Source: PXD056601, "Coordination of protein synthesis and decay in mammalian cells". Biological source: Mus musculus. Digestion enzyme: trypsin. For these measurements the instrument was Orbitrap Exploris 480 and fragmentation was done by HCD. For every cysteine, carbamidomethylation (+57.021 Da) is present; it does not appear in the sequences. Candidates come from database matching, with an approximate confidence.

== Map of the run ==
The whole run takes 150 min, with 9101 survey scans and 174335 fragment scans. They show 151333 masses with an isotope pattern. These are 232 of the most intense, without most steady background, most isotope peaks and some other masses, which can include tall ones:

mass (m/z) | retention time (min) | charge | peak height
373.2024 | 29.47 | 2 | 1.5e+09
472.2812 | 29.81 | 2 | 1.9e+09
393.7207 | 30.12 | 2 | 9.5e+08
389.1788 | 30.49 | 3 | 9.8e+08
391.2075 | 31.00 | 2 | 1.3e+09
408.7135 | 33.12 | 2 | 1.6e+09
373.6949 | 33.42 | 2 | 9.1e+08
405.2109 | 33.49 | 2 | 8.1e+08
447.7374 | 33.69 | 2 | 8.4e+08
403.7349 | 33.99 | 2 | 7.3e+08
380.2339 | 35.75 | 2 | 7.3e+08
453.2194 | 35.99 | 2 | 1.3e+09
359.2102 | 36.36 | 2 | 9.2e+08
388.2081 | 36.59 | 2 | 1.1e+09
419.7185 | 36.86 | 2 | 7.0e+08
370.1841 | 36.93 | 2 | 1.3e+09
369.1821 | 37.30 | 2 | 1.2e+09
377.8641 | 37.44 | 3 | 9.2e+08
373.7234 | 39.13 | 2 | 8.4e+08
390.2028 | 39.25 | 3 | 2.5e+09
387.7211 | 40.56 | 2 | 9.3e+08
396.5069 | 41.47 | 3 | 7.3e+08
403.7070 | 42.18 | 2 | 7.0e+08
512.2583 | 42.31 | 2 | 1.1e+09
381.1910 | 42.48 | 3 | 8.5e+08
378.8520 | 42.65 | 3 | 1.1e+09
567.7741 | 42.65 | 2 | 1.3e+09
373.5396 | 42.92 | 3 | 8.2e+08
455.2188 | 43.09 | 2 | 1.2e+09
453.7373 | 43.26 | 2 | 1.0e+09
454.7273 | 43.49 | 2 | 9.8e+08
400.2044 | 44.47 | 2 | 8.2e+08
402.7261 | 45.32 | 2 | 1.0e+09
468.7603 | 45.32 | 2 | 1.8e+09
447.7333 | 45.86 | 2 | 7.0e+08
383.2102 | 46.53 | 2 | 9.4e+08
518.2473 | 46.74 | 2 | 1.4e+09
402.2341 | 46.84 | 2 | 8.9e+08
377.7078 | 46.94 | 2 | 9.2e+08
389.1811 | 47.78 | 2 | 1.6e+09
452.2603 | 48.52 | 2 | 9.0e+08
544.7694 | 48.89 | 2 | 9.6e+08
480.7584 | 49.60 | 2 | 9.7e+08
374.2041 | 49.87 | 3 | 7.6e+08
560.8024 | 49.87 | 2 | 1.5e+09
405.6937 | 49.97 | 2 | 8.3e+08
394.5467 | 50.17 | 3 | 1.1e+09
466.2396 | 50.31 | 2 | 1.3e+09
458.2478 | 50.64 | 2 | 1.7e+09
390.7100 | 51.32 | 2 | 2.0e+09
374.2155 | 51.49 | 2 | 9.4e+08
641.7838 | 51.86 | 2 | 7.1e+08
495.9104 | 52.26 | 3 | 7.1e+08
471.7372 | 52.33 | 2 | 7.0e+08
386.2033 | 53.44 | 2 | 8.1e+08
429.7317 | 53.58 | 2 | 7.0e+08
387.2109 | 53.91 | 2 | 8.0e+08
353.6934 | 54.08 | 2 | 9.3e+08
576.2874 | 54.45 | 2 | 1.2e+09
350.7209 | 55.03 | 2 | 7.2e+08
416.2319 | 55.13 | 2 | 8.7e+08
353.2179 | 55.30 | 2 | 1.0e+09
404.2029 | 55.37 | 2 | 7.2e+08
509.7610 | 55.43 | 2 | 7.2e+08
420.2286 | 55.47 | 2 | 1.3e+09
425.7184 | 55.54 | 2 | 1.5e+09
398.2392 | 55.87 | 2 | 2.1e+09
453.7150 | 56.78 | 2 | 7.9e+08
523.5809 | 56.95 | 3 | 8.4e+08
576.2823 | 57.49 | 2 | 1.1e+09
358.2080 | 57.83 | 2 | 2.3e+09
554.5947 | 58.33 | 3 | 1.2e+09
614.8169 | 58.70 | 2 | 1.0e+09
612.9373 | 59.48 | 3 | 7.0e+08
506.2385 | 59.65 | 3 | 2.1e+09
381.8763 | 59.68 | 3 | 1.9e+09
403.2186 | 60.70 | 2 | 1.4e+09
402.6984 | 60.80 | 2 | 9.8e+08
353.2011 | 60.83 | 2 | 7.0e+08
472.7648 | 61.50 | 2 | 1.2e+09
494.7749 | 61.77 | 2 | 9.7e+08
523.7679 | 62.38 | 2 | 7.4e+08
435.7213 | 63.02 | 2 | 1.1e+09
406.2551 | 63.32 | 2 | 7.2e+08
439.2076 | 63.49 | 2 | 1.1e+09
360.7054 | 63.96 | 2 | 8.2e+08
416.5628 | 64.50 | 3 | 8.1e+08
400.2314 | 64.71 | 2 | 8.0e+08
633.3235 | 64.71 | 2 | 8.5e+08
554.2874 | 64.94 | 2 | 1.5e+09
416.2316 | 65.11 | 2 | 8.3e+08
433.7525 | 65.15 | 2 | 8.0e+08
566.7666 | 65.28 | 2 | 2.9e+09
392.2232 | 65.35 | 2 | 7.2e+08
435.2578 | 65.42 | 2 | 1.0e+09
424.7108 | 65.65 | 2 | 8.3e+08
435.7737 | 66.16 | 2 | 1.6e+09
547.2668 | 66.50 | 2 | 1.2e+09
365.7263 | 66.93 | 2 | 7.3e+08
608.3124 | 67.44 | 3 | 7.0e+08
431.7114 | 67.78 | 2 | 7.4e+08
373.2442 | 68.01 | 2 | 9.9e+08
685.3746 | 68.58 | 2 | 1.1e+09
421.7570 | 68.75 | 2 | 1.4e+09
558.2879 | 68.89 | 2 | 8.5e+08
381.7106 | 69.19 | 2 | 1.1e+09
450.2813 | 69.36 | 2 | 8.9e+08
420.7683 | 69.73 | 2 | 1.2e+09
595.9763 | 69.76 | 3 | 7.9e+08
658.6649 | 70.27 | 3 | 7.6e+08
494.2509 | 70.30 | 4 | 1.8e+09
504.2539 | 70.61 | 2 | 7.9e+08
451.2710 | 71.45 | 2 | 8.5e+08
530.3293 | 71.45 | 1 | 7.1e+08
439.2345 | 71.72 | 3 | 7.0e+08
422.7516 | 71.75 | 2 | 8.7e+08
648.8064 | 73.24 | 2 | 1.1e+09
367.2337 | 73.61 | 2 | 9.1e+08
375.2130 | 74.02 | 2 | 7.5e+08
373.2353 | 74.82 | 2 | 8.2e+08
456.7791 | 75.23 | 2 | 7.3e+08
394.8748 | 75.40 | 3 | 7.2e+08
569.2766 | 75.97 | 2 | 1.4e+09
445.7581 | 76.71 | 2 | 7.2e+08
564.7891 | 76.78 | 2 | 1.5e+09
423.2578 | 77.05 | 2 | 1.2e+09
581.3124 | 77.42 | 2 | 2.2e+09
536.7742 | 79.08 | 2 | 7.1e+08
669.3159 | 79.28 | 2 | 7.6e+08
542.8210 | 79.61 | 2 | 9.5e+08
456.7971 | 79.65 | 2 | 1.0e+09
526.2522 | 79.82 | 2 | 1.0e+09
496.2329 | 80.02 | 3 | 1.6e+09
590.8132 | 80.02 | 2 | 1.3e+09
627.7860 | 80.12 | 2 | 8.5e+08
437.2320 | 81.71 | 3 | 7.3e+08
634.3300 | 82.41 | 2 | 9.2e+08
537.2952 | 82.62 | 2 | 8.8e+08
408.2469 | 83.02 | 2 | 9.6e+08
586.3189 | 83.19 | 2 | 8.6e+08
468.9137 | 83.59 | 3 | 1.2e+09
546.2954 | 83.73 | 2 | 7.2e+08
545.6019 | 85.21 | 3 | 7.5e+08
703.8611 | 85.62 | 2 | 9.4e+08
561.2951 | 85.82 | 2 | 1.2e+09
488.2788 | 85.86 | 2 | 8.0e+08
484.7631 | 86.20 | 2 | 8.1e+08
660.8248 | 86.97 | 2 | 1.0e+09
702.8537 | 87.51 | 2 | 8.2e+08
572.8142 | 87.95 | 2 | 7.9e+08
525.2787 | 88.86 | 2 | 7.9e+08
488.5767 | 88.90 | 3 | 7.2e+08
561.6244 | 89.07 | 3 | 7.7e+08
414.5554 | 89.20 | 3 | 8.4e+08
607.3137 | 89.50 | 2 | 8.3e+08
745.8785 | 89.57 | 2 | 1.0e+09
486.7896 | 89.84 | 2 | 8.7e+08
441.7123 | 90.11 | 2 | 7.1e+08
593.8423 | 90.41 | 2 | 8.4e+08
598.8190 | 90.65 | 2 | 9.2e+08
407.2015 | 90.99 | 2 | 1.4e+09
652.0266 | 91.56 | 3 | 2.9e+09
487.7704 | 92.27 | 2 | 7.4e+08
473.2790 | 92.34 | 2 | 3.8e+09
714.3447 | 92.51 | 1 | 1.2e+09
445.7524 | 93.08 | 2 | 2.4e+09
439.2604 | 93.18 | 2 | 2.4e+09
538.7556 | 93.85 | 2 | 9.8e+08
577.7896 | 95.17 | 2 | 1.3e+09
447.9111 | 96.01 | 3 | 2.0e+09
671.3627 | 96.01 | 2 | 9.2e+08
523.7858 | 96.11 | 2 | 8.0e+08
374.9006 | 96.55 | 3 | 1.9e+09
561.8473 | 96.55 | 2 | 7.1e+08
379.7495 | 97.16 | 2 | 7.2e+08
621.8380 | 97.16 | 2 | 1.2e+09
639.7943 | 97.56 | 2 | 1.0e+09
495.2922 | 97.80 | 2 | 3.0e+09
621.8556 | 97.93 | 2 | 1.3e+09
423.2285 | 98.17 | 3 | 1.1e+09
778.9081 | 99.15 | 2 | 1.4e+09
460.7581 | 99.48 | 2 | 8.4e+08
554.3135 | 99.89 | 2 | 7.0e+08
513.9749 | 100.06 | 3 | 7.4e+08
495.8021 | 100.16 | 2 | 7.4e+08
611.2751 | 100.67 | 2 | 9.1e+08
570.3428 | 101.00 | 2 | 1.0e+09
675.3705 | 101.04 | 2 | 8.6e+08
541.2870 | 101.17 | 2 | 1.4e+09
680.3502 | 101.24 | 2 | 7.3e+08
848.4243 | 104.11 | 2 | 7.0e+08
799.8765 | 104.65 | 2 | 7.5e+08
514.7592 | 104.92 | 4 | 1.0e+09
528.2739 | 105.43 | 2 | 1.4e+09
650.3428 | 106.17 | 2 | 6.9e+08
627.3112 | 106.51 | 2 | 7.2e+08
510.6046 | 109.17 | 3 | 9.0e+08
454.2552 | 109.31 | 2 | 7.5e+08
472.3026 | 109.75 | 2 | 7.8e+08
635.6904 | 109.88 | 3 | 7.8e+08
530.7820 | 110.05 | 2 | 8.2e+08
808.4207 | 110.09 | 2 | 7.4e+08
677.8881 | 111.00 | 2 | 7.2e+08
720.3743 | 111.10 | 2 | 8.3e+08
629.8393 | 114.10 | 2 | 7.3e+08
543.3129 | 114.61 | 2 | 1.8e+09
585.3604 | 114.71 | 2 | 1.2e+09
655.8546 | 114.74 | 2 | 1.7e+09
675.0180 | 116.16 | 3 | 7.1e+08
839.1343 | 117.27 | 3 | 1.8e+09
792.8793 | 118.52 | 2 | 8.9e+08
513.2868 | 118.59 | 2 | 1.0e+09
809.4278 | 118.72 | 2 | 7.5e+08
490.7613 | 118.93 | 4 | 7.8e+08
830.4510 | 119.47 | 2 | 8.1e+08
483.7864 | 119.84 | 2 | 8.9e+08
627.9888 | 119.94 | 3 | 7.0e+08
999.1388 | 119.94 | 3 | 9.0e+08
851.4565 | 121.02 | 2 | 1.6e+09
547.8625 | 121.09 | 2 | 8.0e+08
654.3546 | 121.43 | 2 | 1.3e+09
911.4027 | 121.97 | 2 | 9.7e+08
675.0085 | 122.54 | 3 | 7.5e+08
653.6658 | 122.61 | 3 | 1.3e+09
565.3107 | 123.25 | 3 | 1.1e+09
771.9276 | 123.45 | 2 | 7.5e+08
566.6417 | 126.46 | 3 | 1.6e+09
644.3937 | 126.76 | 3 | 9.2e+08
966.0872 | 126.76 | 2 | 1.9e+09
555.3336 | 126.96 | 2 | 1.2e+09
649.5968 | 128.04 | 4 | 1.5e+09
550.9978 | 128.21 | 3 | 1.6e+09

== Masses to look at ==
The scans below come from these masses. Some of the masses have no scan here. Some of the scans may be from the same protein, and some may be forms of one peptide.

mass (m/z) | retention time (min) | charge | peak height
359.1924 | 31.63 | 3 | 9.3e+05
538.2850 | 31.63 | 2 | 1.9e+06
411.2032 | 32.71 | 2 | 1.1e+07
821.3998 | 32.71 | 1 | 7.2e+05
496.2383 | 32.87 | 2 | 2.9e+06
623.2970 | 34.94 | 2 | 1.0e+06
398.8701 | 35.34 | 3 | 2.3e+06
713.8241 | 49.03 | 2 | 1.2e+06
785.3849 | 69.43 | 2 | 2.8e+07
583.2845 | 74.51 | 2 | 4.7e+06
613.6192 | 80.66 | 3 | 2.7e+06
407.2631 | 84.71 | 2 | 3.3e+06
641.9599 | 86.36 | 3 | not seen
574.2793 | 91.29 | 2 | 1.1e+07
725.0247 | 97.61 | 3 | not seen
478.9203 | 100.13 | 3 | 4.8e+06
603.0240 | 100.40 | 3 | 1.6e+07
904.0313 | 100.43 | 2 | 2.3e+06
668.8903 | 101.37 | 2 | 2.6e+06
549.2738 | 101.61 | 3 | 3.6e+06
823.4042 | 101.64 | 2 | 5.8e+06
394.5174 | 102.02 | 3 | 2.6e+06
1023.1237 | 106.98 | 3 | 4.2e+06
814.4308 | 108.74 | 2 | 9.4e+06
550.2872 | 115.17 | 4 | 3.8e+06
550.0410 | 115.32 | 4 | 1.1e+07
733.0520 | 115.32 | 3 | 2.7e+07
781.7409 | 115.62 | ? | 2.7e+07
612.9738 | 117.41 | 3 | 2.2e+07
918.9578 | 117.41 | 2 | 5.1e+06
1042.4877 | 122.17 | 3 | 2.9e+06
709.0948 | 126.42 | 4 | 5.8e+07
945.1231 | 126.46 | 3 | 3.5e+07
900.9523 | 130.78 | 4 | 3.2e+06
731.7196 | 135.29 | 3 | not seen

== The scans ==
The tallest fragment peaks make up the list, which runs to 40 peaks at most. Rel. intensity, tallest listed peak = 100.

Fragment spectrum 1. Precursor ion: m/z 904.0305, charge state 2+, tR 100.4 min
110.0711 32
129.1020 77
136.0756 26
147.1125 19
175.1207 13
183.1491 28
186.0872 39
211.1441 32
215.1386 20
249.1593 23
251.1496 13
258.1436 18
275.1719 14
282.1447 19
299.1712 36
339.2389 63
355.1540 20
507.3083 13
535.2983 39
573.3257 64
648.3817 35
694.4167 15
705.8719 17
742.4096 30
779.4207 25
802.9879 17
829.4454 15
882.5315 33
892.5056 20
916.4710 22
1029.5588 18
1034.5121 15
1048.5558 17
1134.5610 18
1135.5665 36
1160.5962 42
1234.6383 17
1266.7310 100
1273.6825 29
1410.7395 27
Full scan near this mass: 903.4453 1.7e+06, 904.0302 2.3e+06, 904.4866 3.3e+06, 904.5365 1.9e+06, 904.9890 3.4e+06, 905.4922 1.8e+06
Match: TTPLKPSSLPVIPDTIK (0.90)
Fragment annotation:
y1-18: 129.1020
y1: 147.1125
b3-18: 282.1447
internal PLK: 339.2389
y5: 573.3257
y15^2: 802.9879
y8: 882.5315
y12: 1266.7310
Apparently also in the isolation window: ANIVHLMLSSPEQIQK, charge 2, m/z 904.49; its peaks: b2 186.0872, y2 275.1719, b3 299.1712, b5 535.2983, b6 648.3817, y6 742.4096, b7 779.4207, y7 829.4454, b8 892.5056, y8 916.4710, y9 1029.5588, y10 1160.5962, y11 1273.6825, y12 1410.7395

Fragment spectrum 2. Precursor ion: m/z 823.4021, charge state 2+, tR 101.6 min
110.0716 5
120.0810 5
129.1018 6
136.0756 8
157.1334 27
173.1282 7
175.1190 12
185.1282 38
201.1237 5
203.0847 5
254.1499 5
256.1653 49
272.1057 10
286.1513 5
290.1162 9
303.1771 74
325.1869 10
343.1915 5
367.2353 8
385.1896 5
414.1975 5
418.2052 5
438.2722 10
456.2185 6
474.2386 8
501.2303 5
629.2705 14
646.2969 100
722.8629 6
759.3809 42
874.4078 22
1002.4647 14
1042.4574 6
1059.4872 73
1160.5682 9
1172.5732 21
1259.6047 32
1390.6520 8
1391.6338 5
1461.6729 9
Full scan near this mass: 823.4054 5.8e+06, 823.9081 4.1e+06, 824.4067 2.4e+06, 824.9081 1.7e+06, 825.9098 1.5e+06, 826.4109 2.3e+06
Match: AIAMSLGQDIPMDQR (0.99)
Fragment annotation:
a2: 157.1334
internal SL-28: 173.1282
y1: 175.1190
b2: 185.1282
internal SL: 201.1237
internal AM: 203.0847
b3: 256.1653
internal AMS-18: 272.1057
y2-17: 286.1513
internal AMS: 290.1162
y2: 303.1771
internal LGQD: 414.1975
y3: 418.2052
b5: 474.2386
y5-17: 629.2705
y5: 646.2969
y6: 759.3809
y7: 874.4078
y8: 1002.4647
y9-17: 1042.4574
y9: 1059.4872
y10: 1172.5732
y11: 1259.6047
y12: 1390.6520
y13: 1461.6729

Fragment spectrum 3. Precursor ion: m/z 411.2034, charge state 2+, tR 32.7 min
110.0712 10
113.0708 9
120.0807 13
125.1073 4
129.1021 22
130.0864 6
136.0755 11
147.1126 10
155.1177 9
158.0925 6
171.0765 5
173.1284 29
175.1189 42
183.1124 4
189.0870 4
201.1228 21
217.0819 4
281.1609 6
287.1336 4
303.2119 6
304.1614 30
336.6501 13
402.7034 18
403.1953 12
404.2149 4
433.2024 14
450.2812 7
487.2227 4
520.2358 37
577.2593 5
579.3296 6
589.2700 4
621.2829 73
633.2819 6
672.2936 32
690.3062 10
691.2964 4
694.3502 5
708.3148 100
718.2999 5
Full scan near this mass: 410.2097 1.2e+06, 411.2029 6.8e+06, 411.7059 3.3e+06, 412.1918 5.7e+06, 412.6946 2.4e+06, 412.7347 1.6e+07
Match: LSTSEER (0.99)
Fragment annotation:
y1-17: 158.0925
internal ST-18: 171.0765
a2: 173.1284
y1: 175.1189
b2-18: 183.1124
internal ST: 189.0870
b2: 201.1228
internal SE: 217.0819
y2-17: 287.1336
y2: 304.1614
y3: 433.2024
y4: 520.2358
y5: 621.2829
y6-18: 690.3062
y6: 708.3148

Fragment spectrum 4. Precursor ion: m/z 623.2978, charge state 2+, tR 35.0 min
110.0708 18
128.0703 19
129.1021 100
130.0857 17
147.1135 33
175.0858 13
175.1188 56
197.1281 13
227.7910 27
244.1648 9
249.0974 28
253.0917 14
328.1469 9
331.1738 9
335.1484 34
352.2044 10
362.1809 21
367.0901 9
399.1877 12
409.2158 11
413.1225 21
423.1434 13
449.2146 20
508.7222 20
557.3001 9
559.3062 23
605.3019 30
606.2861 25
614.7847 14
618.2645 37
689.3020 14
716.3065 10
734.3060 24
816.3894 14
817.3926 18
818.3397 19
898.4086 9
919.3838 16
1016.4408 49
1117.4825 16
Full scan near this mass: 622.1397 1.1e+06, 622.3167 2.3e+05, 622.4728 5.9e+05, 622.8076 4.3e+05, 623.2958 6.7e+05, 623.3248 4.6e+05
Match: KTPTEAPADCR (0.99)
Fragment annotation:
y1: 175.1188
internal PTE: 328.1469
y2: 335.1484
internal PTEA: 399.1877
y9^2: 508.7222
b5: 557.3001
parent-17^2: 614.7847
y5: 618.2645
y6: 689.3020
y7: 818.3397
y8: 919.3838
y9: 1016.4408
y10: 1117.4825

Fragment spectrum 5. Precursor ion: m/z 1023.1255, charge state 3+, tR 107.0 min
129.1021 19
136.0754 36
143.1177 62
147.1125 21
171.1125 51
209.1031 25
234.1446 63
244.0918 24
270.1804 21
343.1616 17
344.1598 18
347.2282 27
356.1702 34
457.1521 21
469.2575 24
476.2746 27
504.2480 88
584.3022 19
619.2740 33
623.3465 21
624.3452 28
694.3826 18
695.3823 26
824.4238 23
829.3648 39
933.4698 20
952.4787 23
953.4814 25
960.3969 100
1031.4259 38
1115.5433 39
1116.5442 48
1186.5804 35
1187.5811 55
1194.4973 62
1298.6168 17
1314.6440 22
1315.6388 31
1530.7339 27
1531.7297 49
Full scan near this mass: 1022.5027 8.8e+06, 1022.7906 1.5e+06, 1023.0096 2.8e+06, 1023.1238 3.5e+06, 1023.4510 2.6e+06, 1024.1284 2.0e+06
Match: unassigned

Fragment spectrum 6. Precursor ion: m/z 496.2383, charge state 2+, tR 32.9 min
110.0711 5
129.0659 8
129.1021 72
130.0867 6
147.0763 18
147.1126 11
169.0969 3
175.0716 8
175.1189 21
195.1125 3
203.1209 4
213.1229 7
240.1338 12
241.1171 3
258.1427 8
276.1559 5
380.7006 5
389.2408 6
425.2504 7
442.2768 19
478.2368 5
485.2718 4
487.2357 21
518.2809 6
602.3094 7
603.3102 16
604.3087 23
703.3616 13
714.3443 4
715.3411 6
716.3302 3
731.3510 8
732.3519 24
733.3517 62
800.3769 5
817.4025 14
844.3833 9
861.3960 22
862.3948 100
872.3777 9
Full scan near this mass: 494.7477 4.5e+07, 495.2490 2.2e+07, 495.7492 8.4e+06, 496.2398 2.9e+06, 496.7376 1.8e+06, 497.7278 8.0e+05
Match: SSNGQELEK (0.99)
Fragment annotation:
y1-18: 129.1021
y1-17: 130.0867
a2: 147.0763
y1: 147.1126
b2: 175.0716
y2-18: 258.1427
y2: 276.1559
y3: 389.2408
parent-18^2: 487.2357
y4: 518.2809
y6: 703.3616
b7: 716.3302
y7-17: 800.3769
y7: 817.4025

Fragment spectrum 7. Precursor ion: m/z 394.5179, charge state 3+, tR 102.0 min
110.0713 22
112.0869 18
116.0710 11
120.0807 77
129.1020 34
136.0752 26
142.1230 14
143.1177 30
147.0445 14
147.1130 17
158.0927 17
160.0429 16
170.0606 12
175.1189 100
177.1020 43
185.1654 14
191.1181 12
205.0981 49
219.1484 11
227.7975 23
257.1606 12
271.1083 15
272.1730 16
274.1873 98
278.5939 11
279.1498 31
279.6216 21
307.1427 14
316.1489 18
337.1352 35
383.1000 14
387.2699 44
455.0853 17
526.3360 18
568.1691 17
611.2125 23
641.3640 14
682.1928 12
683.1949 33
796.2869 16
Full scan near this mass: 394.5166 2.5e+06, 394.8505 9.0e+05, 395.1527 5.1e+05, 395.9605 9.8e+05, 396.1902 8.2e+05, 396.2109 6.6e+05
Match: LGDDIDLIVR, carrying an iron(III) ion in place of three protons (+52.911 Da) at an undetermined site (0.40) or other (0.60)
Fragment annotation:
imm(R-17): 112.0869
a2: 143.1177
y1-17: 158.0927
y1: 175.1189
y2-17: 257.1606
y2: 274.1873
y3: 387.2699
b6: 682.1928

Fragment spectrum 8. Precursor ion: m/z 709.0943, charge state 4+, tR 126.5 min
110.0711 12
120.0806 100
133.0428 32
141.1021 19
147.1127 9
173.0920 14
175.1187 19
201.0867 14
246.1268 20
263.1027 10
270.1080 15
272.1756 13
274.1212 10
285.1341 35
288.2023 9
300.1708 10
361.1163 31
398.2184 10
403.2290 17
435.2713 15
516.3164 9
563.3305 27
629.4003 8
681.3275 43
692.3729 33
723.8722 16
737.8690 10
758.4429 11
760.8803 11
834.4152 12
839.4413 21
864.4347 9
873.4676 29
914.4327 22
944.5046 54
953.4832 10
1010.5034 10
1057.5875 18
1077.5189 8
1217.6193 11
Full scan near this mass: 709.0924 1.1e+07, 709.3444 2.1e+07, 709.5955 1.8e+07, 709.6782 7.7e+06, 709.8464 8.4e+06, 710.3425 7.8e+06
Match: FHLDLTHPVEDGIFDSGNFEQFLR (0.99)
Fragment annotation:
imm(H): 110.0711
imm(F): 120.0806
y1: 175.1187
internal FD: 263.1027
b2: 285.1341
y2: 288.2023
b3: 398.2184
y3: 435.2713
y4: 563.3305
b12^2: 681.3275
y5: 692.3729
b13^2: 737.8690
y6: 839.4413
b7: 864.4347
y7: 953.4832
y8: 1010.5034

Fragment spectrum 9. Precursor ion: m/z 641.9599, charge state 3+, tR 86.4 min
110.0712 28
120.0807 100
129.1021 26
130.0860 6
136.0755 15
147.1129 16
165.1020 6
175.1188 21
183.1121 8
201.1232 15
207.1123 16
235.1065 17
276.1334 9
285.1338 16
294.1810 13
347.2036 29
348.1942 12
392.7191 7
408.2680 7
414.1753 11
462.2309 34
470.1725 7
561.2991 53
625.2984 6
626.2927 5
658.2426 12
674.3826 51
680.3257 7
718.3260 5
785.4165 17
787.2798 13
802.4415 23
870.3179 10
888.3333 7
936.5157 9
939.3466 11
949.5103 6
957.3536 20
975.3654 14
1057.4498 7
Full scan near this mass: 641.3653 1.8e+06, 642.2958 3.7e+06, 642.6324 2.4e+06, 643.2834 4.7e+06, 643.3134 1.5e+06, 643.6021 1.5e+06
Match: FHEEDETSFQLVDTAR (0.99)
Fragment annotation:
imm(H): 110.0712
imm(F): 120.0807
y3-18^2: 165.1020
y1: 175.1188
internal SF-28: 207.1123
internal SF: 235.1065
internal FQ: 276.1334
b2: 285.1338
y3: 347.2036
y7-18^2: 392.7191
b3: 414.1753
y4: 462.2309
y5: 561.2991
b5: 658.2426
y6: 674.3826
y7-17: 785.4165
y7: 802.4415
b7-18: 870.3179
b7: 888.3333
y8: 949.5103
b8-18: 957.3536
b8: 975.3654

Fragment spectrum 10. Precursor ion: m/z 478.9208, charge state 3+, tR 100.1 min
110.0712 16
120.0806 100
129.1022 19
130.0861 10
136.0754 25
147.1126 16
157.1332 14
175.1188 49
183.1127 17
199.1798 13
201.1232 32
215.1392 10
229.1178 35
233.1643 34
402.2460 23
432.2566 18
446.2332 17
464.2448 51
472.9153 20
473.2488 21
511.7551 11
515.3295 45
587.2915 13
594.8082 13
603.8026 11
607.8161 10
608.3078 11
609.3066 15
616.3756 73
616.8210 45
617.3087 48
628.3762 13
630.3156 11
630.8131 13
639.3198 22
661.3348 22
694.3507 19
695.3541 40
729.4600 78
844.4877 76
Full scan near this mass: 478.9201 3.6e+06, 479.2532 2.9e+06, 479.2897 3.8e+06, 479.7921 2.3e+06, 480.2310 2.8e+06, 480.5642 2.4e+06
Match: unassigned
Some peaks fit a peptide that may have been co-isolated: IDLTLLNR, charge 2, m/z 479.29; its peaks: y1 175.1188, b2 229.1178, y3 402.2460, y4 515.3295, y5 616.3756, y6 729.4600, y7 844.4877

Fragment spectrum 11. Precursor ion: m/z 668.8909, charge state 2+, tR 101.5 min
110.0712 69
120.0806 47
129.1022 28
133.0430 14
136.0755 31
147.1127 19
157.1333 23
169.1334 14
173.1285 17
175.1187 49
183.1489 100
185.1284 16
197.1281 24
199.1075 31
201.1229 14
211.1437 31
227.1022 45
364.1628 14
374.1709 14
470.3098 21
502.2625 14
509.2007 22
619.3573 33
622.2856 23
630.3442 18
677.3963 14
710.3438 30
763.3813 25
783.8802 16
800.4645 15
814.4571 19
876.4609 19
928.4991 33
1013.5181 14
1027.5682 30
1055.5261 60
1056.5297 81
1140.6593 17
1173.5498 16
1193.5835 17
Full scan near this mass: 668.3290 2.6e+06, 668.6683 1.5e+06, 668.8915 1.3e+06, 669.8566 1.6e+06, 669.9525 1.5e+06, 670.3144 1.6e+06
Match: VPIVNHLEFLR (0.99)
Fragment annotation:
imm(H): 110.0712
imm(F): 120.0806
a2: 169.1334
y1: 175.1187
b2: 197.1281
y10^2: 619.3573
y5: 677.3963
y6: 814.4571
y7: 928.4991
y8: 1027.5682
y9: 1140.6593
Apparently also in the isolation window: LAENFCVCHLATGDMLR, charge 3, m/z 669.65; its peaks: b2 185.1284, y7 763.3813, y8 876.4609, y9 1013.5181, y10 1173.5498

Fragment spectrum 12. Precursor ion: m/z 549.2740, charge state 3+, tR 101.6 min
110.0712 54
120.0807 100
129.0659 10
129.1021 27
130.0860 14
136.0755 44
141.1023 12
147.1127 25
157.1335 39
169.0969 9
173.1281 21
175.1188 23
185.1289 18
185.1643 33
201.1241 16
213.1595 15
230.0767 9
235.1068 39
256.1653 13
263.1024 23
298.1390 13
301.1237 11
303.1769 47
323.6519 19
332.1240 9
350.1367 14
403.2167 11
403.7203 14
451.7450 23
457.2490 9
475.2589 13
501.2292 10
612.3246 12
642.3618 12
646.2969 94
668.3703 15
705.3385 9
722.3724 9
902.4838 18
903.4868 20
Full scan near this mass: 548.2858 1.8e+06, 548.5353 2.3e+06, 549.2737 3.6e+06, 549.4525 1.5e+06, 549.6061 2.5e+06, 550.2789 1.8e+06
The same neutral mass as scan 2, in a different charge state and at about the same time. The peaks in common include that scan's b2, b3, y1, y2 and y5.
Match: AIAMSLGQDIPMDQR (0.90)
Fragment annotation:
a2: 157.1335
y1: 175.1188
b2: 185.1289
b3: 256.1653
y2: 303.1769
y5^2: 323.6519
y5: 646.2969

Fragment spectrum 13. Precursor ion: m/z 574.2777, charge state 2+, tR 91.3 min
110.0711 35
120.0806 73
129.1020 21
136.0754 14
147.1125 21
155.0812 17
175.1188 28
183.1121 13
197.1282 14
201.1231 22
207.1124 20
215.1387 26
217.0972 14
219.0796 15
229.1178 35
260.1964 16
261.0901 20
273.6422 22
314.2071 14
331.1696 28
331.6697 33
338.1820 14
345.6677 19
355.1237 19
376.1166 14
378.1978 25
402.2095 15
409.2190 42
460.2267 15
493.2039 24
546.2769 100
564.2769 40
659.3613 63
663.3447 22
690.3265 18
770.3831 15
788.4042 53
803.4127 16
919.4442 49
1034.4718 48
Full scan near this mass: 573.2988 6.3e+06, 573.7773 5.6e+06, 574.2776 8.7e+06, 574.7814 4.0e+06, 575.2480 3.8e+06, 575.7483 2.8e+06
Match: none found

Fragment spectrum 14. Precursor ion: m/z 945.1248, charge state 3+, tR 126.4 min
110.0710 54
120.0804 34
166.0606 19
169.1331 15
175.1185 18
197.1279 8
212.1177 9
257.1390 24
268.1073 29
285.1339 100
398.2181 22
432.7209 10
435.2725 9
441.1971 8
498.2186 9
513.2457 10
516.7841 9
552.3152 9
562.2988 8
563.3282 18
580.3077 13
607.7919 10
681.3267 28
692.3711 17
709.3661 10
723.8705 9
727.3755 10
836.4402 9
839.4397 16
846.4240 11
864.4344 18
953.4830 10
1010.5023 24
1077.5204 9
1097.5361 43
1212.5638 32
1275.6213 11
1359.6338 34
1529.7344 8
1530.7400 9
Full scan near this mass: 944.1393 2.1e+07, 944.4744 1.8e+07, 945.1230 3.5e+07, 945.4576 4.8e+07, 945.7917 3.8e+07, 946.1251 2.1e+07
Same neutral mass as scan 8, at another charge and at about the same time. The peaks in common include that scan's b12^2, y1, y3, y4, y5, y6, y7 and y8.
Match: FHLDLTHPVEDGIFDSGNFEQFLR (0.99)
Fragment annotation:
imm(H): 110.0710
imm(F): 120.0804
internal PV-28: 169.1331
y1: 175.1185
internal PV: 197.1279
a2: 257.1390
b2: 285.1339
b3: 398.2181
b7^2: 432.7209
y3: 435.2725
internal PVED: 441.1971
internal PVEDG: 498.2186
b4: 513.2457
y4: 563.3282
b12^2: 681.3267
y5: 692.3711
b6-18: 709.3661
b6: 727.3755
a7: 836.4402
y6: 839.4397
b7-18: 846.4240
b7: 864.4344
y7: 953.4830
y8: 1010.5023
y9: 1097.5361
y10: 1212.5638
y11: 1359.6338
y13: 1529.7344
y13 M+1: 1530.7400

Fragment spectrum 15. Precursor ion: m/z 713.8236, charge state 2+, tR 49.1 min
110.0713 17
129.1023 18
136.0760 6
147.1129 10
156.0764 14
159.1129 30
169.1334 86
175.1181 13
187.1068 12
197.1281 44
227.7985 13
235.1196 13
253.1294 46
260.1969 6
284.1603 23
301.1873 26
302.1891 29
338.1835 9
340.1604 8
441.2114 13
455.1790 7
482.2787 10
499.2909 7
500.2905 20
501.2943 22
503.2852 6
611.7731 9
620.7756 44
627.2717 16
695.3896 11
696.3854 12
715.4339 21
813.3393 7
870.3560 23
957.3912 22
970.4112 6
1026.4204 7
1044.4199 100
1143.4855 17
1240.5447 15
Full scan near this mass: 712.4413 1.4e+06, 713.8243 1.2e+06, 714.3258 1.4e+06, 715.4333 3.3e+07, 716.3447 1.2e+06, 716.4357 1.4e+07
Match: SVPVSSGGEGETSPH (0.99)
Fragment annotation:
imm(H): 110.0713
y1: 156.0764
a2: 159.1129
internal VP-28: 169.1334
b2: 187.1068
internal VP: 197.1281
y2-18: 235.1196
y2: 253.1294
b3: 284.1603
y3: 340.1604
y4: 441.2114
y13-18^2: 611.7731
y13^2: 620.7756
y6: 627.2717
y8: 813.3393
y9: 870.3560
y10: 957.3912
y11-18: 1026.4204
y11: 1044.4199
y12: 1143.4855
y13: 1240.5447

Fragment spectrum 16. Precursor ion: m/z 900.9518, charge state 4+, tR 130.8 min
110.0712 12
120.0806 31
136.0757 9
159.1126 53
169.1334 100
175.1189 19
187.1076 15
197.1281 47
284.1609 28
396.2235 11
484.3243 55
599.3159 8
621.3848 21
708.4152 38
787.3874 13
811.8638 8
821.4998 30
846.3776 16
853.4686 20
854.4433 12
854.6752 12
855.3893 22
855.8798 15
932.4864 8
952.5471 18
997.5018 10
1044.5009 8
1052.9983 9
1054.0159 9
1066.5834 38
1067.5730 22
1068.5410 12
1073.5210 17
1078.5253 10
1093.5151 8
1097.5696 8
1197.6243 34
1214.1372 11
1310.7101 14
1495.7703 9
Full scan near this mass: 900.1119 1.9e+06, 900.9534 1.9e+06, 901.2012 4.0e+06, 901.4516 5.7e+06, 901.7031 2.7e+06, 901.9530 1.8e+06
Match: SVPVSSGGEGETSPHSLEASPLGQLMNMLSHPVIR (0.99)
Fragment annotation:
imm(H): 110.0712
a2: 159.1126
internal VP-28: 169.1334
y1: 175.1189
b2: 187.1076
internal VP: 197.1281
b3: 284.1609
internal PLGQ: 396.2235
y4: 484.3243
y10^2: 599.3159
y5: 621.3848
y6: 708.4152
y7: 821.4998
y15^2: 853.4686
y8: 952.5471
y9: 1066.5834
y31^3: 1073.5210
y10: 1197.6243
y22^2: 1214.1372
y11: 1310.7101

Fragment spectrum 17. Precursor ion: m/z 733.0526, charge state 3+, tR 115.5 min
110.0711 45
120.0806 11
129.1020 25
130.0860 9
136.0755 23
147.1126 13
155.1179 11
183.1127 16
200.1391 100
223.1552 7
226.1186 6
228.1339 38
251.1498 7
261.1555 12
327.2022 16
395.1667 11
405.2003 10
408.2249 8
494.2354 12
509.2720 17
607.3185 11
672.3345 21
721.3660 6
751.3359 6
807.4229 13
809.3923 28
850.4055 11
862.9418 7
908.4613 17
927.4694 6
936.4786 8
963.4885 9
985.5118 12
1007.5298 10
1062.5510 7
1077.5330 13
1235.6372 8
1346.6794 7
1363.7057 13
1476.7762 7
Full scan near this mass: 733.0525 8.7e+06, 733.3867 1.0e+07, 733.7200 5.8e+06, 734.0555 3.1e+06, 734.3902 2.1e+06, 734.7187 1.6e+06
Match: NLVEQHIQDIVVHYTFNK (0.99)
Fragment annotation:
imm(H): 110.0711
imm(F): 120.0806
y1-18: 129.1020
y1-17: 130.0860
imm(Y): 136.0755
y1: 147.1126
a2: 200.1391
internal HI-28: 223.1552
b2: 228.1339
internal HI: 251.1498
y2: 261.1555
b3: 327.2022
internal EQH: 395.1667
y6^2: 405.2003
y3: 408.2249
internal VEQH: 494.2354
y4: 509.2720
y5: 672.3345
b6: 721.3660
y13^2: 807.4229
y6: 809.3923
y14-17^2: 862.9418
y7: 908.4613
y15-17^2: 927.4694
y16^2: 985.5118
y8: 1007.5298
b9: 1077.5330
y10: 1235.6372
y11-17: 1346.6794
y11: 1363.7057
y12: 1476.7762

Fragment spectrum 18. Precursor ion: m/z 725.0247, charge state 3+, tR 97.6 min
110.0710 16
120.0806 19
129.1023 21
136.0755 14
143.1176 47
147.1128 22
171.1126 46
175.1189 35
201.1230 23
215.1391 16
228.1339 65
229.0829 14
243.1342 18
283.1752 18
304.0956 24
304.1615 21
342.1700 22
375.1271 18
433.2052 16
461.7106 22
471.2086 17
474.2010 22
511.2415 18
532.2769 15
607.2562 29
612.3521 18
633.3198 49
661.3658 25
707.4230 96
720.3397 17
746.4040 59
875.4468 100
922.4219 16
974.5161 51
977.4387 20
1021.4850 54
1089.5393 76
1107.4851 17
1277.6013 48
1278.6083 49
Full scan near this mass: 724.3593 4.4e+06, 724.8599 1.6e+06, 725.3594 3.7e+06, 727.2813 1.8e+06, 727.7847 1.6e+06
Match: IHCSVQNTVIPEDFSIADK (0.60) or other (0.40)
Fragment annotation:
imm(H): 110.0710
imm(F): 120.0806
y1-18: 129.1023
y1: 147.1128
b8-18^2: 461.7106
y9^2: 511.2415
b8-18: 922.4219
y9: 1021.4850
Apparently also in the isolation window: VAGMDVELTVEER, charge 2, m/z 724.36; its peaks: b2 171.1126, y1 175.1189, b3 228.1339, y2 304.1615, y3 433.2052, b5 474.2010, y5 633.3198, y6 746.4040, y7 875.4468, y8 974.5161, y9 1089.5393, y11 1277.6013

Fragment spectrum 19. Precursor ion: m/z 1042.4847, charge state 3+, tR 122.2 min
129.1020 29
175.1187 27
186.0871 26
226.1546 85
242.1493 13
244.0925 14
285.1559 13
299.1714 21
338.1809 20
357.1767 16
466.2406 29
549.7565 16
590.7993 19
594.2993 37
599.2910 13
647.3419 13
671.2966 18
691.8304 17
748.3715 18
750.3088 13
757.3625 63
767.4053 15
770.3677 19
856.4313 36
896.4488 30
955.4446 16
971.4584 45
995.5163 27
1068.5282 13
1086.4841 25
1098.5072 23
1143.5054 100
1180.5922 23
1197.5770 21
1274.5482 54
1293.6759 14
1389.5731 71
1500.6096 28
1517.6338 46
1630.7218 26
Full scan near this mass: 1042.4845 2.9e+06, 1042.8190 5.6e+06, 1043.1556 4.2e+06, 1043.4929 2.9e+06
Match: SDPKPGGTTQEVGQLLQDMGDDVYQQYR (0.99)
Fragment annotation:
y1: 175.1187
internal GQ: 186.0871
internal PK: 226.1546
internal QL: 242.1493
internal QD: 244.0925
internal VGQ: 285.1559
internal GQL: 299.1714
y2: 338.1809
internal QEV: 357.1767
y3: 466.2406
b11^2: 549.7565
y4: 594.2993
b12^2: 599.2910
b14^2: 691.8304
b15^2: 748.3715
y12-18^2: 750.3088
y5: 757.3625
y6: 856.4313
y7: 971.4584
y8: 1086.4841
b11: 1098.5072
y9: 1143.5054
b12: 1197.5770
y10: 1274.5482
y11: 1389.5731
y12-17: 1500.6096
y12: 1517.6338
y13: 1630.7218

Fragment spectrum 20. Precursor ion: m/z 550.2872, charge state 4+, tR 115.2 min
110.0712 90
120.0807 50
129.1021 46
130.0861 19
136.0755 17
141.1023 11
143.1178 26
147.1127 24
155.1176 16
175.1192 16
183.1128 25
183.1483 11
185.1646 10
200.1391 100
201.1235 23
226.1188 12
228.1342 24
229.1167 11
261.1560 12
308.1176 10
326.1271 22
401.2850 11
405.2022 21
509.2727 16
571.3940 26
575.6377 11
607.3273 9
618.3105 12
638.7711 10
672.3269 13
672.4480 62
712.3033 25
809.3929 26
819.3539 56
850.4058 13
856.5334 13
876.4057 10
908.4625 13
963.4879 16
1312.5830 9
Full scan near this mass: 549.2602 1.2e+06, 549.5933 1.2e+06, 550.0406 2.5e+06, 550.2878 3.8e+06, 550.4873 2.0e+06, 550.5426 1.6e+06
Match: NLVEQHIQ[+0.9840]DIVVHYTFNK (0.30) or NLVEQ[+0.9840]HIQDIVVHYTFNK (0.25) or N[+0.9840]LVEQHIQDIVVHYTFNK (0.20) or NLVEQHIQDIVVHYTFNK selected as M+1 (0.10) or other (0.15)
Fragment annotation for the leading candidate:
imm(H): 110.0712
imm(F): 120.0807
y1-18: 129.1021
y1-17: 130.0861
imm(Y): 136.0755
y1: 147.1127
a2: 200.1391
internal VE-28: 201.1235
b2: 228.1342
internal VE: 229.1167
y2: 261.1560
y6^2: 405.2022
y4: 509.2727
y6: 809.3929
y7: 908.4625
b8: 963.4879

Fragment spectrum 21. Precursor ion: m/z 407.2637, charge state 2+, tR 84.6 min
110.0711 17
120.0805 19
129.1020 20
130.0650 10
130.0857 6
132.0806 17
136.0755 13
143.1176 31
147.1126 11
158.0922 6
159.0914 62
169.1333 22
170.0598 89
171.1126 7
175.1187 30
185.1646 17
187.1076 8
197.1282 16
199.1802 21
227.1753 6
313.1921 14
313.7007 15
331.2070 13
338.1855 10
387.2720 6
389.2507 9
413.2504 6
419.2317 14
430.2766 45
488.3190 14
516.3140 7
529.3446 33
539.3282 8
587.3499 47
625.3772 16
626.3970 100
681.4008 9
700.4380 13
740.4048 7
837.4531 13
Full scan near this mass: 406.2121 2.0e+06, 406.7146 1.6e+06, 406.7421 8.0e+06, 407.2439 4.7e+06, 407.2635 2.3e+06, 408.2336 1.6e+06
Match: LLAELVR (0.99)
Fragment annotation:
y1-17: 158.0922
y1: 175.1187
a2: 199.1802
b2: 227.1753
y3: 387.2720
y4: 516.3140
y5: 587.3499
y6: 700.4380
Apparently also in the isolation window: GLLVPDHVITR, charge 3, m/z 407.24; its peaks: b2 171.1126, y3 389.2507, y4 488.3190, y5 625.3772, y6 740.4048, y7 837.4531

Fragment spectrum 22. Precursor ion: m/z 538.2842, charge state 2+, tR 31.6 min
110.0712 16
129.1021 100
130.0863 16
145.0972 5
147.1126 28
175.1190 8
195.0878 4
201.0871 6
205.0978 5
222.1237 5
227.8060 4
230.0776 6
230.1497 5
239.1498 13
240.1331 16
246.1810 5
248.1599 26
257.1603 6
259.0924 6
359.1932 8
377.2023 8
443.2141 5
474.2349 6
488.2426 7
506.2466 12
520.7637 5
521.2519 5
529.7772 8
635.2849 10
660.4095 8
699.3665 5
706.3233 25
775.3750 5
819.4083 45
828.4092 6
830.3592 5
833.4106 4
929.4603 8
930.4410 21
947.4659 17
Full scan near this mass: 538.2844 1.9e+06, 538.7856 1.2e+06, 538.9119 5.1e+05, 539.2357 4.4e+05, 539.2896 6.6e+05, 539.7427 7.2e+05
Match: KQLAEEETK (0.99)
Fragment annotation:
y1-18: 129.1021
y1-17: 130.0863
y1: 147.1126
internal AE: 201.0871
y2-18: 230.1497
b2-18: 239.1498
b2-17: 240.1331
y2: 248.1599
b2: 257.1603
internal EE: 259.0924
y3-18: 359.1932
y3: 377.2023
internal LAEE: 443.2141
y8^2: 474.2349
y4: 506.2466
y5: 635.2849
b6: 699.3665
y6: 706.3233
y7: 819.4083
b7: 828.4092
b8: 929.4603
y8-17: 930.4410
y8: 947.4659

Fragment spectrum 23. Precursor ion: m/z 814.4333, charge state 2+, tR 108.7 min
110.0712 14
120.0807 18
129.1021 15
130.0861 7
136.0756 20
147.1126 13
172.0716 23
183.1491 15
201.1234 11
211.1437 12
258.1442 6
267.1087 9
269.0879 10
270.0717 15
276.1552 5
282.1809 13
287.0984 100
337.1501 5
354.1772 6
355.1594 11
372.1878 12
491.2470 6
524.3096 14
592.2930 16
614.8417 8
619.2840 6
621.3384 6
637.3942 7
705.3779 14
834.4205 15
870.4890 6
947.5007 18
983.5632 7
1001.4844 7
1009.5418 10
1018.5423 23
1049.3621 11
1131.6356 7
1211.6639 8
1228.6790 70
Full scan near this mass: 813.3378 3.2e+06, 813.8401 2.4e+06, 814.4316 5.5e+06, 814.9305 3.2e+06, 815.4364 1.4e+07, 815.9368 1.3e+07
Match: GNDIPLALEITNTEK (0.99)
Fragment annotation:
y1-18: 129.1021
y1-17: 130.0861
y1: 147.1126
b2: 172.0716
internal IP-28: 183.1491
internal IP: 211.1437
y2-18: 258.1442
b3-18: 269.0879
b3-17: 270.0717
y2: 276.1552
internal PLA: 282.1809
b3: 287.0984
y4: 491.2470
internal PLALE: 524.3096
y5: 592.2930
y11^2: 614.8417
internal PLALEI: 637.3942
y6: 705.3779
y7: 834.4205
y8: 947.5007
y9: 1018.5423
y11: 1228.6790

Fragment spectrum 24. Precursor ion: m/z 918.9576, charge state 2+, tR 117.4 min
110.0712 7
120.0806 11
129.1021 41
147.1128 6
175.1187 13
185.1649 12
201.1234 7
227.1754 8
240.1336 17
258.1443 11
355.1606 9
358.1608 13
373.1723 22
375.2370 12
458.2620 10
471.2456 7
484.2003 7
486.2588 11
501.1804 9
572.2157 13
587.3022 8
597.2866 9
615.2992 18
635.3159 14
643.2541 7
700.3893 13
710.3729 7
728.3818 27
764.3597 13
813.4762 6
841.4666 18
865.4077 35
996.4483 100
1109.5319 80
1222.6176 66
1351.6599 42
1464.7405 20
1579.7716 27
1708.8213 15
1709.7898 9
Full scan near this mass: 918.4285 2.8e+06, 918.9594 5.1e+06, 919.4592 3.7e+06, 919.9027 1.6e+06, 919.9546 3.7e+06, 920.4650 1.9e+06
Match: KEDLELIMTEMEISR (0.99)
Fragment annotation:
y1: 175.1187
internal IS: 201.1234
internal LI: 227.1754
b2-18: 240.1336
b2: 258.1443
b3-18: 355.1606
internal EDL: 358.1608
b3: 373.1723
y3: 375.2370
a4: 458.2620
internal DLEL: 471.2456
b4: 486.2588
a5: 587.3022
b5-18: 597.2866
b5: 615.2992
y5: 635.3159
a6: 700.3893
b6-18: 710.3729
b6: 728.3818
y6: 764.3597
a7: 813.4762
b7: 841.4666
y7: 865.4077
y8: 996.4483
y9: 1109.5319
y10: 1222.6176
y11: 1351.6599
y12: 1464.7405
y13: 1579.7716
y14: 1708.8213

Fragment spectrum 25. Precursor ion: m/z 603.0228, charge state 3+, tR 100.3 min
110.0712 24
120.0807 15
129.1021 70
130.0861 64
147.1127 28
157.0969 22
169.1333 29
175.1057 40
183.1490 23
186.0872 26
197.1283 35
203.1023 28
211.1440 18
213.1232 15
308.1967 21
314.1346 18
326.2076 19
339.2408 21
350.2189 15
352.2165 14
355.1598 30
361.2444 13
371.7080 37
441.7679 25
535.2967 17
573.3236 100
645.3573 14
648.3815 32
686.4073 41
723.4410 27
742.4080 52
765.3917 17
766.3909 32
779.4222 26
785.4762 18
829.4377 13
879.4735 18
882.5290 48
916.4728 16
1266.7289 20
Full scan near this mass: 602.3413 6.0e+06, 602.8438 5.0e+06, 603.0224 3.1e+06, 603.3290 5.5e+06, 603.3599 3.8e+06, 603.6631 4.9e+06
The same neutral mass as scan 1, at another charge and at about the same time. Recurring here: that scan's y1, y5, y8 and y12.
Match: TTPLKPSSLPVIPDTIK (0.99)
Fragment annotation:
y1-18: 129.1021
y1-17: 130.0861
y1: 147.1127
a2: 175.1057
b2: 203.1023
internal PDT: 314.1346
internal PLK: 339.2408
y3: 361.2444
y8^2: 441.7679
y5: 573.3236
y6: 686.4073
y7: 785.4762
y8: 882.5290
y12: 1266.7289
Apparently also in the isolation window: ANIVHLMLSSPEQIQK, charge 3, m/z 603.33; its peaks: b2 186.0872, b5 535.2967, y5 645.3573, b6 648.3815, y6 742.4080, b7 779.4222, y7 829.4377, y8 916.4728

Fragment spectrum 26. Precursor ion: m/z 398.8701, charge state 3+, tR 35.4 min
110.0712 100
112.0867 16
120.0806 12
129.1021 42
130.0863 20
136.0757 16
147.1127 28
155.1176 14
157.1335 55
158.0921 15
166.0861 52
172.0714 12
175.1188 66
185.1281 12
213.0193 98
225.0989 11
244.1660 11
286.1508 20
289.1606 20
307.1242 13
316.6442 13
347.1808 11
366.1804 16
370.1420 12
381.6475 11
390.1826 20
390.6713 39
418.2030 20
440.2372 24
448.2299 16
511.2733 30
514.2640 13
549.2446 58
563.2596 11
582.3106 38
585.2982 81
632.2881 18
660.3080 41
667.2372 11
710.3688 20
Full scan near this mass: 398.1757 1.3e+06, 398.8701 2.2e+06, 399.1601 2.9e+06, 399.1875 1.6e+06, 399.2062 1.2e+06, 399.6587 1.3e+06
Match: ALNGEQAAGHAR (0.99)
Fragment annotation:
imm(H): 110.0712
imm(R-17): 112.0867
a2: 157.1335
y1-17: 158.0921
y1: 175.1188
b2: 185.1281
y4: 440.2372
y5: 511.2733
y6: 582.3106
y7: 710.3688

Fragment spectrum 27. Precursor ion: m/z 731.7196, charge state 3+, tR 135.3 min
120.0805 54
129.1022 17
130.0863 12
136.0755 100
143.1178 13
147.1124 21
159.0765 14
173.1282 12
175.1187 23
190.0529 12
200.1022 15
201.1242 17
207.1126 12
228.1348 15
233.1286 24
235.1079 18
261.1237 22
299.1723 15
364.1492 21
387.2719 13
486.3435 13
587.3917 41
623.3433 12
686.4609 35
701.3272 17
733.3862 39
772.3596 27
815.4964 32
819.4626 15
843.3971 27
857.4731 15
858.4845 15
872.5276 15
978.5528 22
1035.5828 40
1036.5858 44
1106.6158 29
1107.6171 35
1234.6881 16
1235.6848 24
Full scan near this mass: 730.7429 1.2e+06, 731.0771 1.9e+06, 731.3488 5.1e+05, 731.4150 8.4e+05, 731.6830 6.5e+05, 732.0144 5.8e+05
Match: RYSVEEALRAGVIGPDVYAK (0.35) or EEALSTGGLDLIFLPGLGFDK selected as M+1 (0.25) or other (0.40)
More than one peptide fits the precursor and some of the fragments.
Fragment annotation for the leading candidate:
y1-18: 129.1022
y1-17: 130.0863
imm(Y): 136.0755
y1: 147.1124
y2-17: 201.1242
y12^2: 623.3433

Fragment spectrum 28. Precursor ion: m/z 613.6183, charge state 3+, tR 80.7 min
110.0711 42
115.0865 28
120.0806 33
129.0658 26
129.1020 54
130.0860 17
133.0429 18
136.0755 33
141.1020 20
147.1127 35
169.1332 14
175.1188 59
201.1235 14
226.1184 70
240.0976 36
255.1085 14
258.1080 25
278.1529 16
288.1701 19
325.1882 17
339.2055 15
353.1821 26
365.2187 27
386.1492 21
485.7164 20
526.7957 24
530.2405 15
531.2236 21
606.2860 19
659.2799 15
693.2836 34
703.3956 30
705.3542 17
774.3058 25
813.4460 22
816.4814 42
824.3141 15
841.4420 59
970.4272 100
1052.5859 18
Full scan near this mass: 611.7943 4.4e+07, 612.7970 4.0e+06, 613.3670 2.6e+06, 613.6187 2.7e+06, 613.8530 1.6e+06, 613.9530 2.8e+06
Match: EQICPQIPVDEHDMK (0.99)
Fragment annotation:
imm(H): 110.0711
y1-18: 129.1020
y1-17: 130.0860
imm(C(cam)): 133.0429
y1: 147.1127
b2-18: 240.0976
b2: 258.1080
y2: 278.1529
b3-18: 353.1821
internal CPQ: 386.1492
y8^2: 485.7164
y4: 530.2405
b4: 531.2236
y10^2: 606.2860
y5: 659.2799
internal PVDEHD: 693.2836
y6: 774.3058
y8: 970.4272

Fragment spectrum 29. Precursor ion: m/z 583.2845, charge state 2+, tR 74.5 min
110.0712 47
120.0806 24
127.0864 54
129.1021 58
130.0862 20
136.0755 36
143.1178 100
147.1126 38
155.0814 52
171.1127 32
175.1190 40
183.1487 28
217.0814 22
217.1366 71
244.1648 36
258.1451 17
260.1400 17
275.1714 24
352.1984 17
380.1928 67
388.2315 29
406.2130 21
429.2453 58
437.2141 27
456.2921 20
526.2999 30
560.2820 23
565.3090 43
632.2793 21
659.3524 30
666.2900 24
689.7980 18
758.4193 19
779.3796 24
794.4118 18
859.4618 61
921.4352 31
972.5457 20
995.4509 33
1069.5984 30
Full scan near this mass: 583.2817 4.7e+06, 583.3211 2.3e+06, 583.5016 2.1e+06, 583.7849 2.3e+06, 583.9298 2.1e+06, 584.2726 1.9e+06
Match: unidentified

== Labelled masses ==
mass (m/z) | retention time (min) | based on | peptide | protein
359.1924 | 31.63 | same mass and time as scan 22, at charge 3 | KQLAEEETK | Huwe1
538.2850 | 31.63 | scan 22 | KQLAEEETK | Huwe1
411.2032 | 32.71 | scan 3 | LSTSEER | Huwe1
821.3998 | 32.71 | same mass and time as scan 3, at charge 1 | LSTSEER | Huwe1
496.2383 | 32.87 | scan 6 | SSNGQELEK | Huwe1
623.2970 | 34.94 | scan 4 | KTPTEAPADCR | Huwe1
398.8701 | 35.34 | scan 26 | ALNGEQAAGHAR | Sipa1
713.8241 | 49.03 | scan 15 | SVPVSSGGEGETSPH | Huwe1
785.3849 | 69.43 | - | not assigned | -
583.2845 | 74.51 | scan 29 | not assigned | -
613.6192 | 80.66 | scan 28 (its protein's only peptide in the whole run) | EQICPQIPVDEHDMK | Mthfs (rests on one peptide)
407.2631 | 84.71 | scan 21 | LLAELVR | Huwe1 (or a close relative)
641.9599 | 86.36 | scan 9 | FHEEDETSFQLVDTAR | Eif3d
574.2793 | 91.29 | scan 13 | not assigned | -
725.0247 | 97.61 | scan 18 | IHCSVQNTVIPEDFSIADK (uncertain) | Dimt1, if the peptide is right
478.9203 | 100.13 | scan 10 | not assigned | -
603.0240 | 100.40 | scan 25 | TTPLKPSSLPVIPDTIK | Huwe1
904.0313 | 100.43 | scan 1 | TTPLKPSSLPVIPDTIK | Huwe1
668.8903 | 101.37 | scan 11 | VPIVNHLEFLR | Huwe1
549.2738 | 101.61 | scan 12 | AIAMSLGQDIPMDQR | Huwe1
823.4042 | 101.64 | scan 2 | AIAMSLGQDIPMDQR | Huwe1
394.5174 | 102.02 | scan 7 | LGDDIDLIVR with an iron(III) ion in place of three protons (+52.911 Da) (unlocalised) (only a guess) | Eif3d, if the peptide is right
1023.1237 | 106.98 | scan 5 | not assigned | -
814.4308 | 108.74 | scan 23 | GNDIPLALEITNTEK | a variant or close relative of Huwe1
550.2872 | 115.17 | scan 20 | NLVEQHIQ[+0.9840]DIVVHYTFNK (modification uncertain) | Rpn1
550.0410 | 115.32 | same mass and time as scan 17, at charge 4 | NLVEQHIQDIVVHYTFNK | Rpn1
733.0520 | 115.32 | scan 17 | NLVEQHIQDIVVHYTFNK | Rpn1
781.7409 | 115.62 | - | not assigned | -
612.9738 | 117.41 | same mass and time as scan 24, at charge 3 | KEDLELIMTEMEISR | Hypk
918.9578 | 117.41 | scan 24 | KEDLELIMTEMEISR | Hypk
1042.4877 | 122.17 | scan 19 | SDPKPGGTTQEVGQLLQDMGDDVYQQYR | Huwe1
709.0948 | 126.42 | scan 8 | FHLDLTHPVEDGIFDSGNFEQFLR | Rpl22l1
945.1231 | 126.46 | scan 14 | FHLDLTHPVEDGIFDSGNFEQFLR | Rpl22l1
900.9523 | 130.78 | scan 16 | SVPVSSGGEGETSPHSLEASPLGQLMNMLSHPVIR | Huwe1
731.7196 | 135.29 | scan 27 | RYSVEEALRAGVIGPDVYAK (only a guess) | -

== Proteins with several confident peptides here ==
- Scans 1, 2, 3, 4, 6, 11, 12, 15, 16, 19, 21, 22, 23 and 25: 12 peptides of E3 ubiquitin-protein ligase HUWE1 (Huwe1, Q7TMY8) or of its close relatives.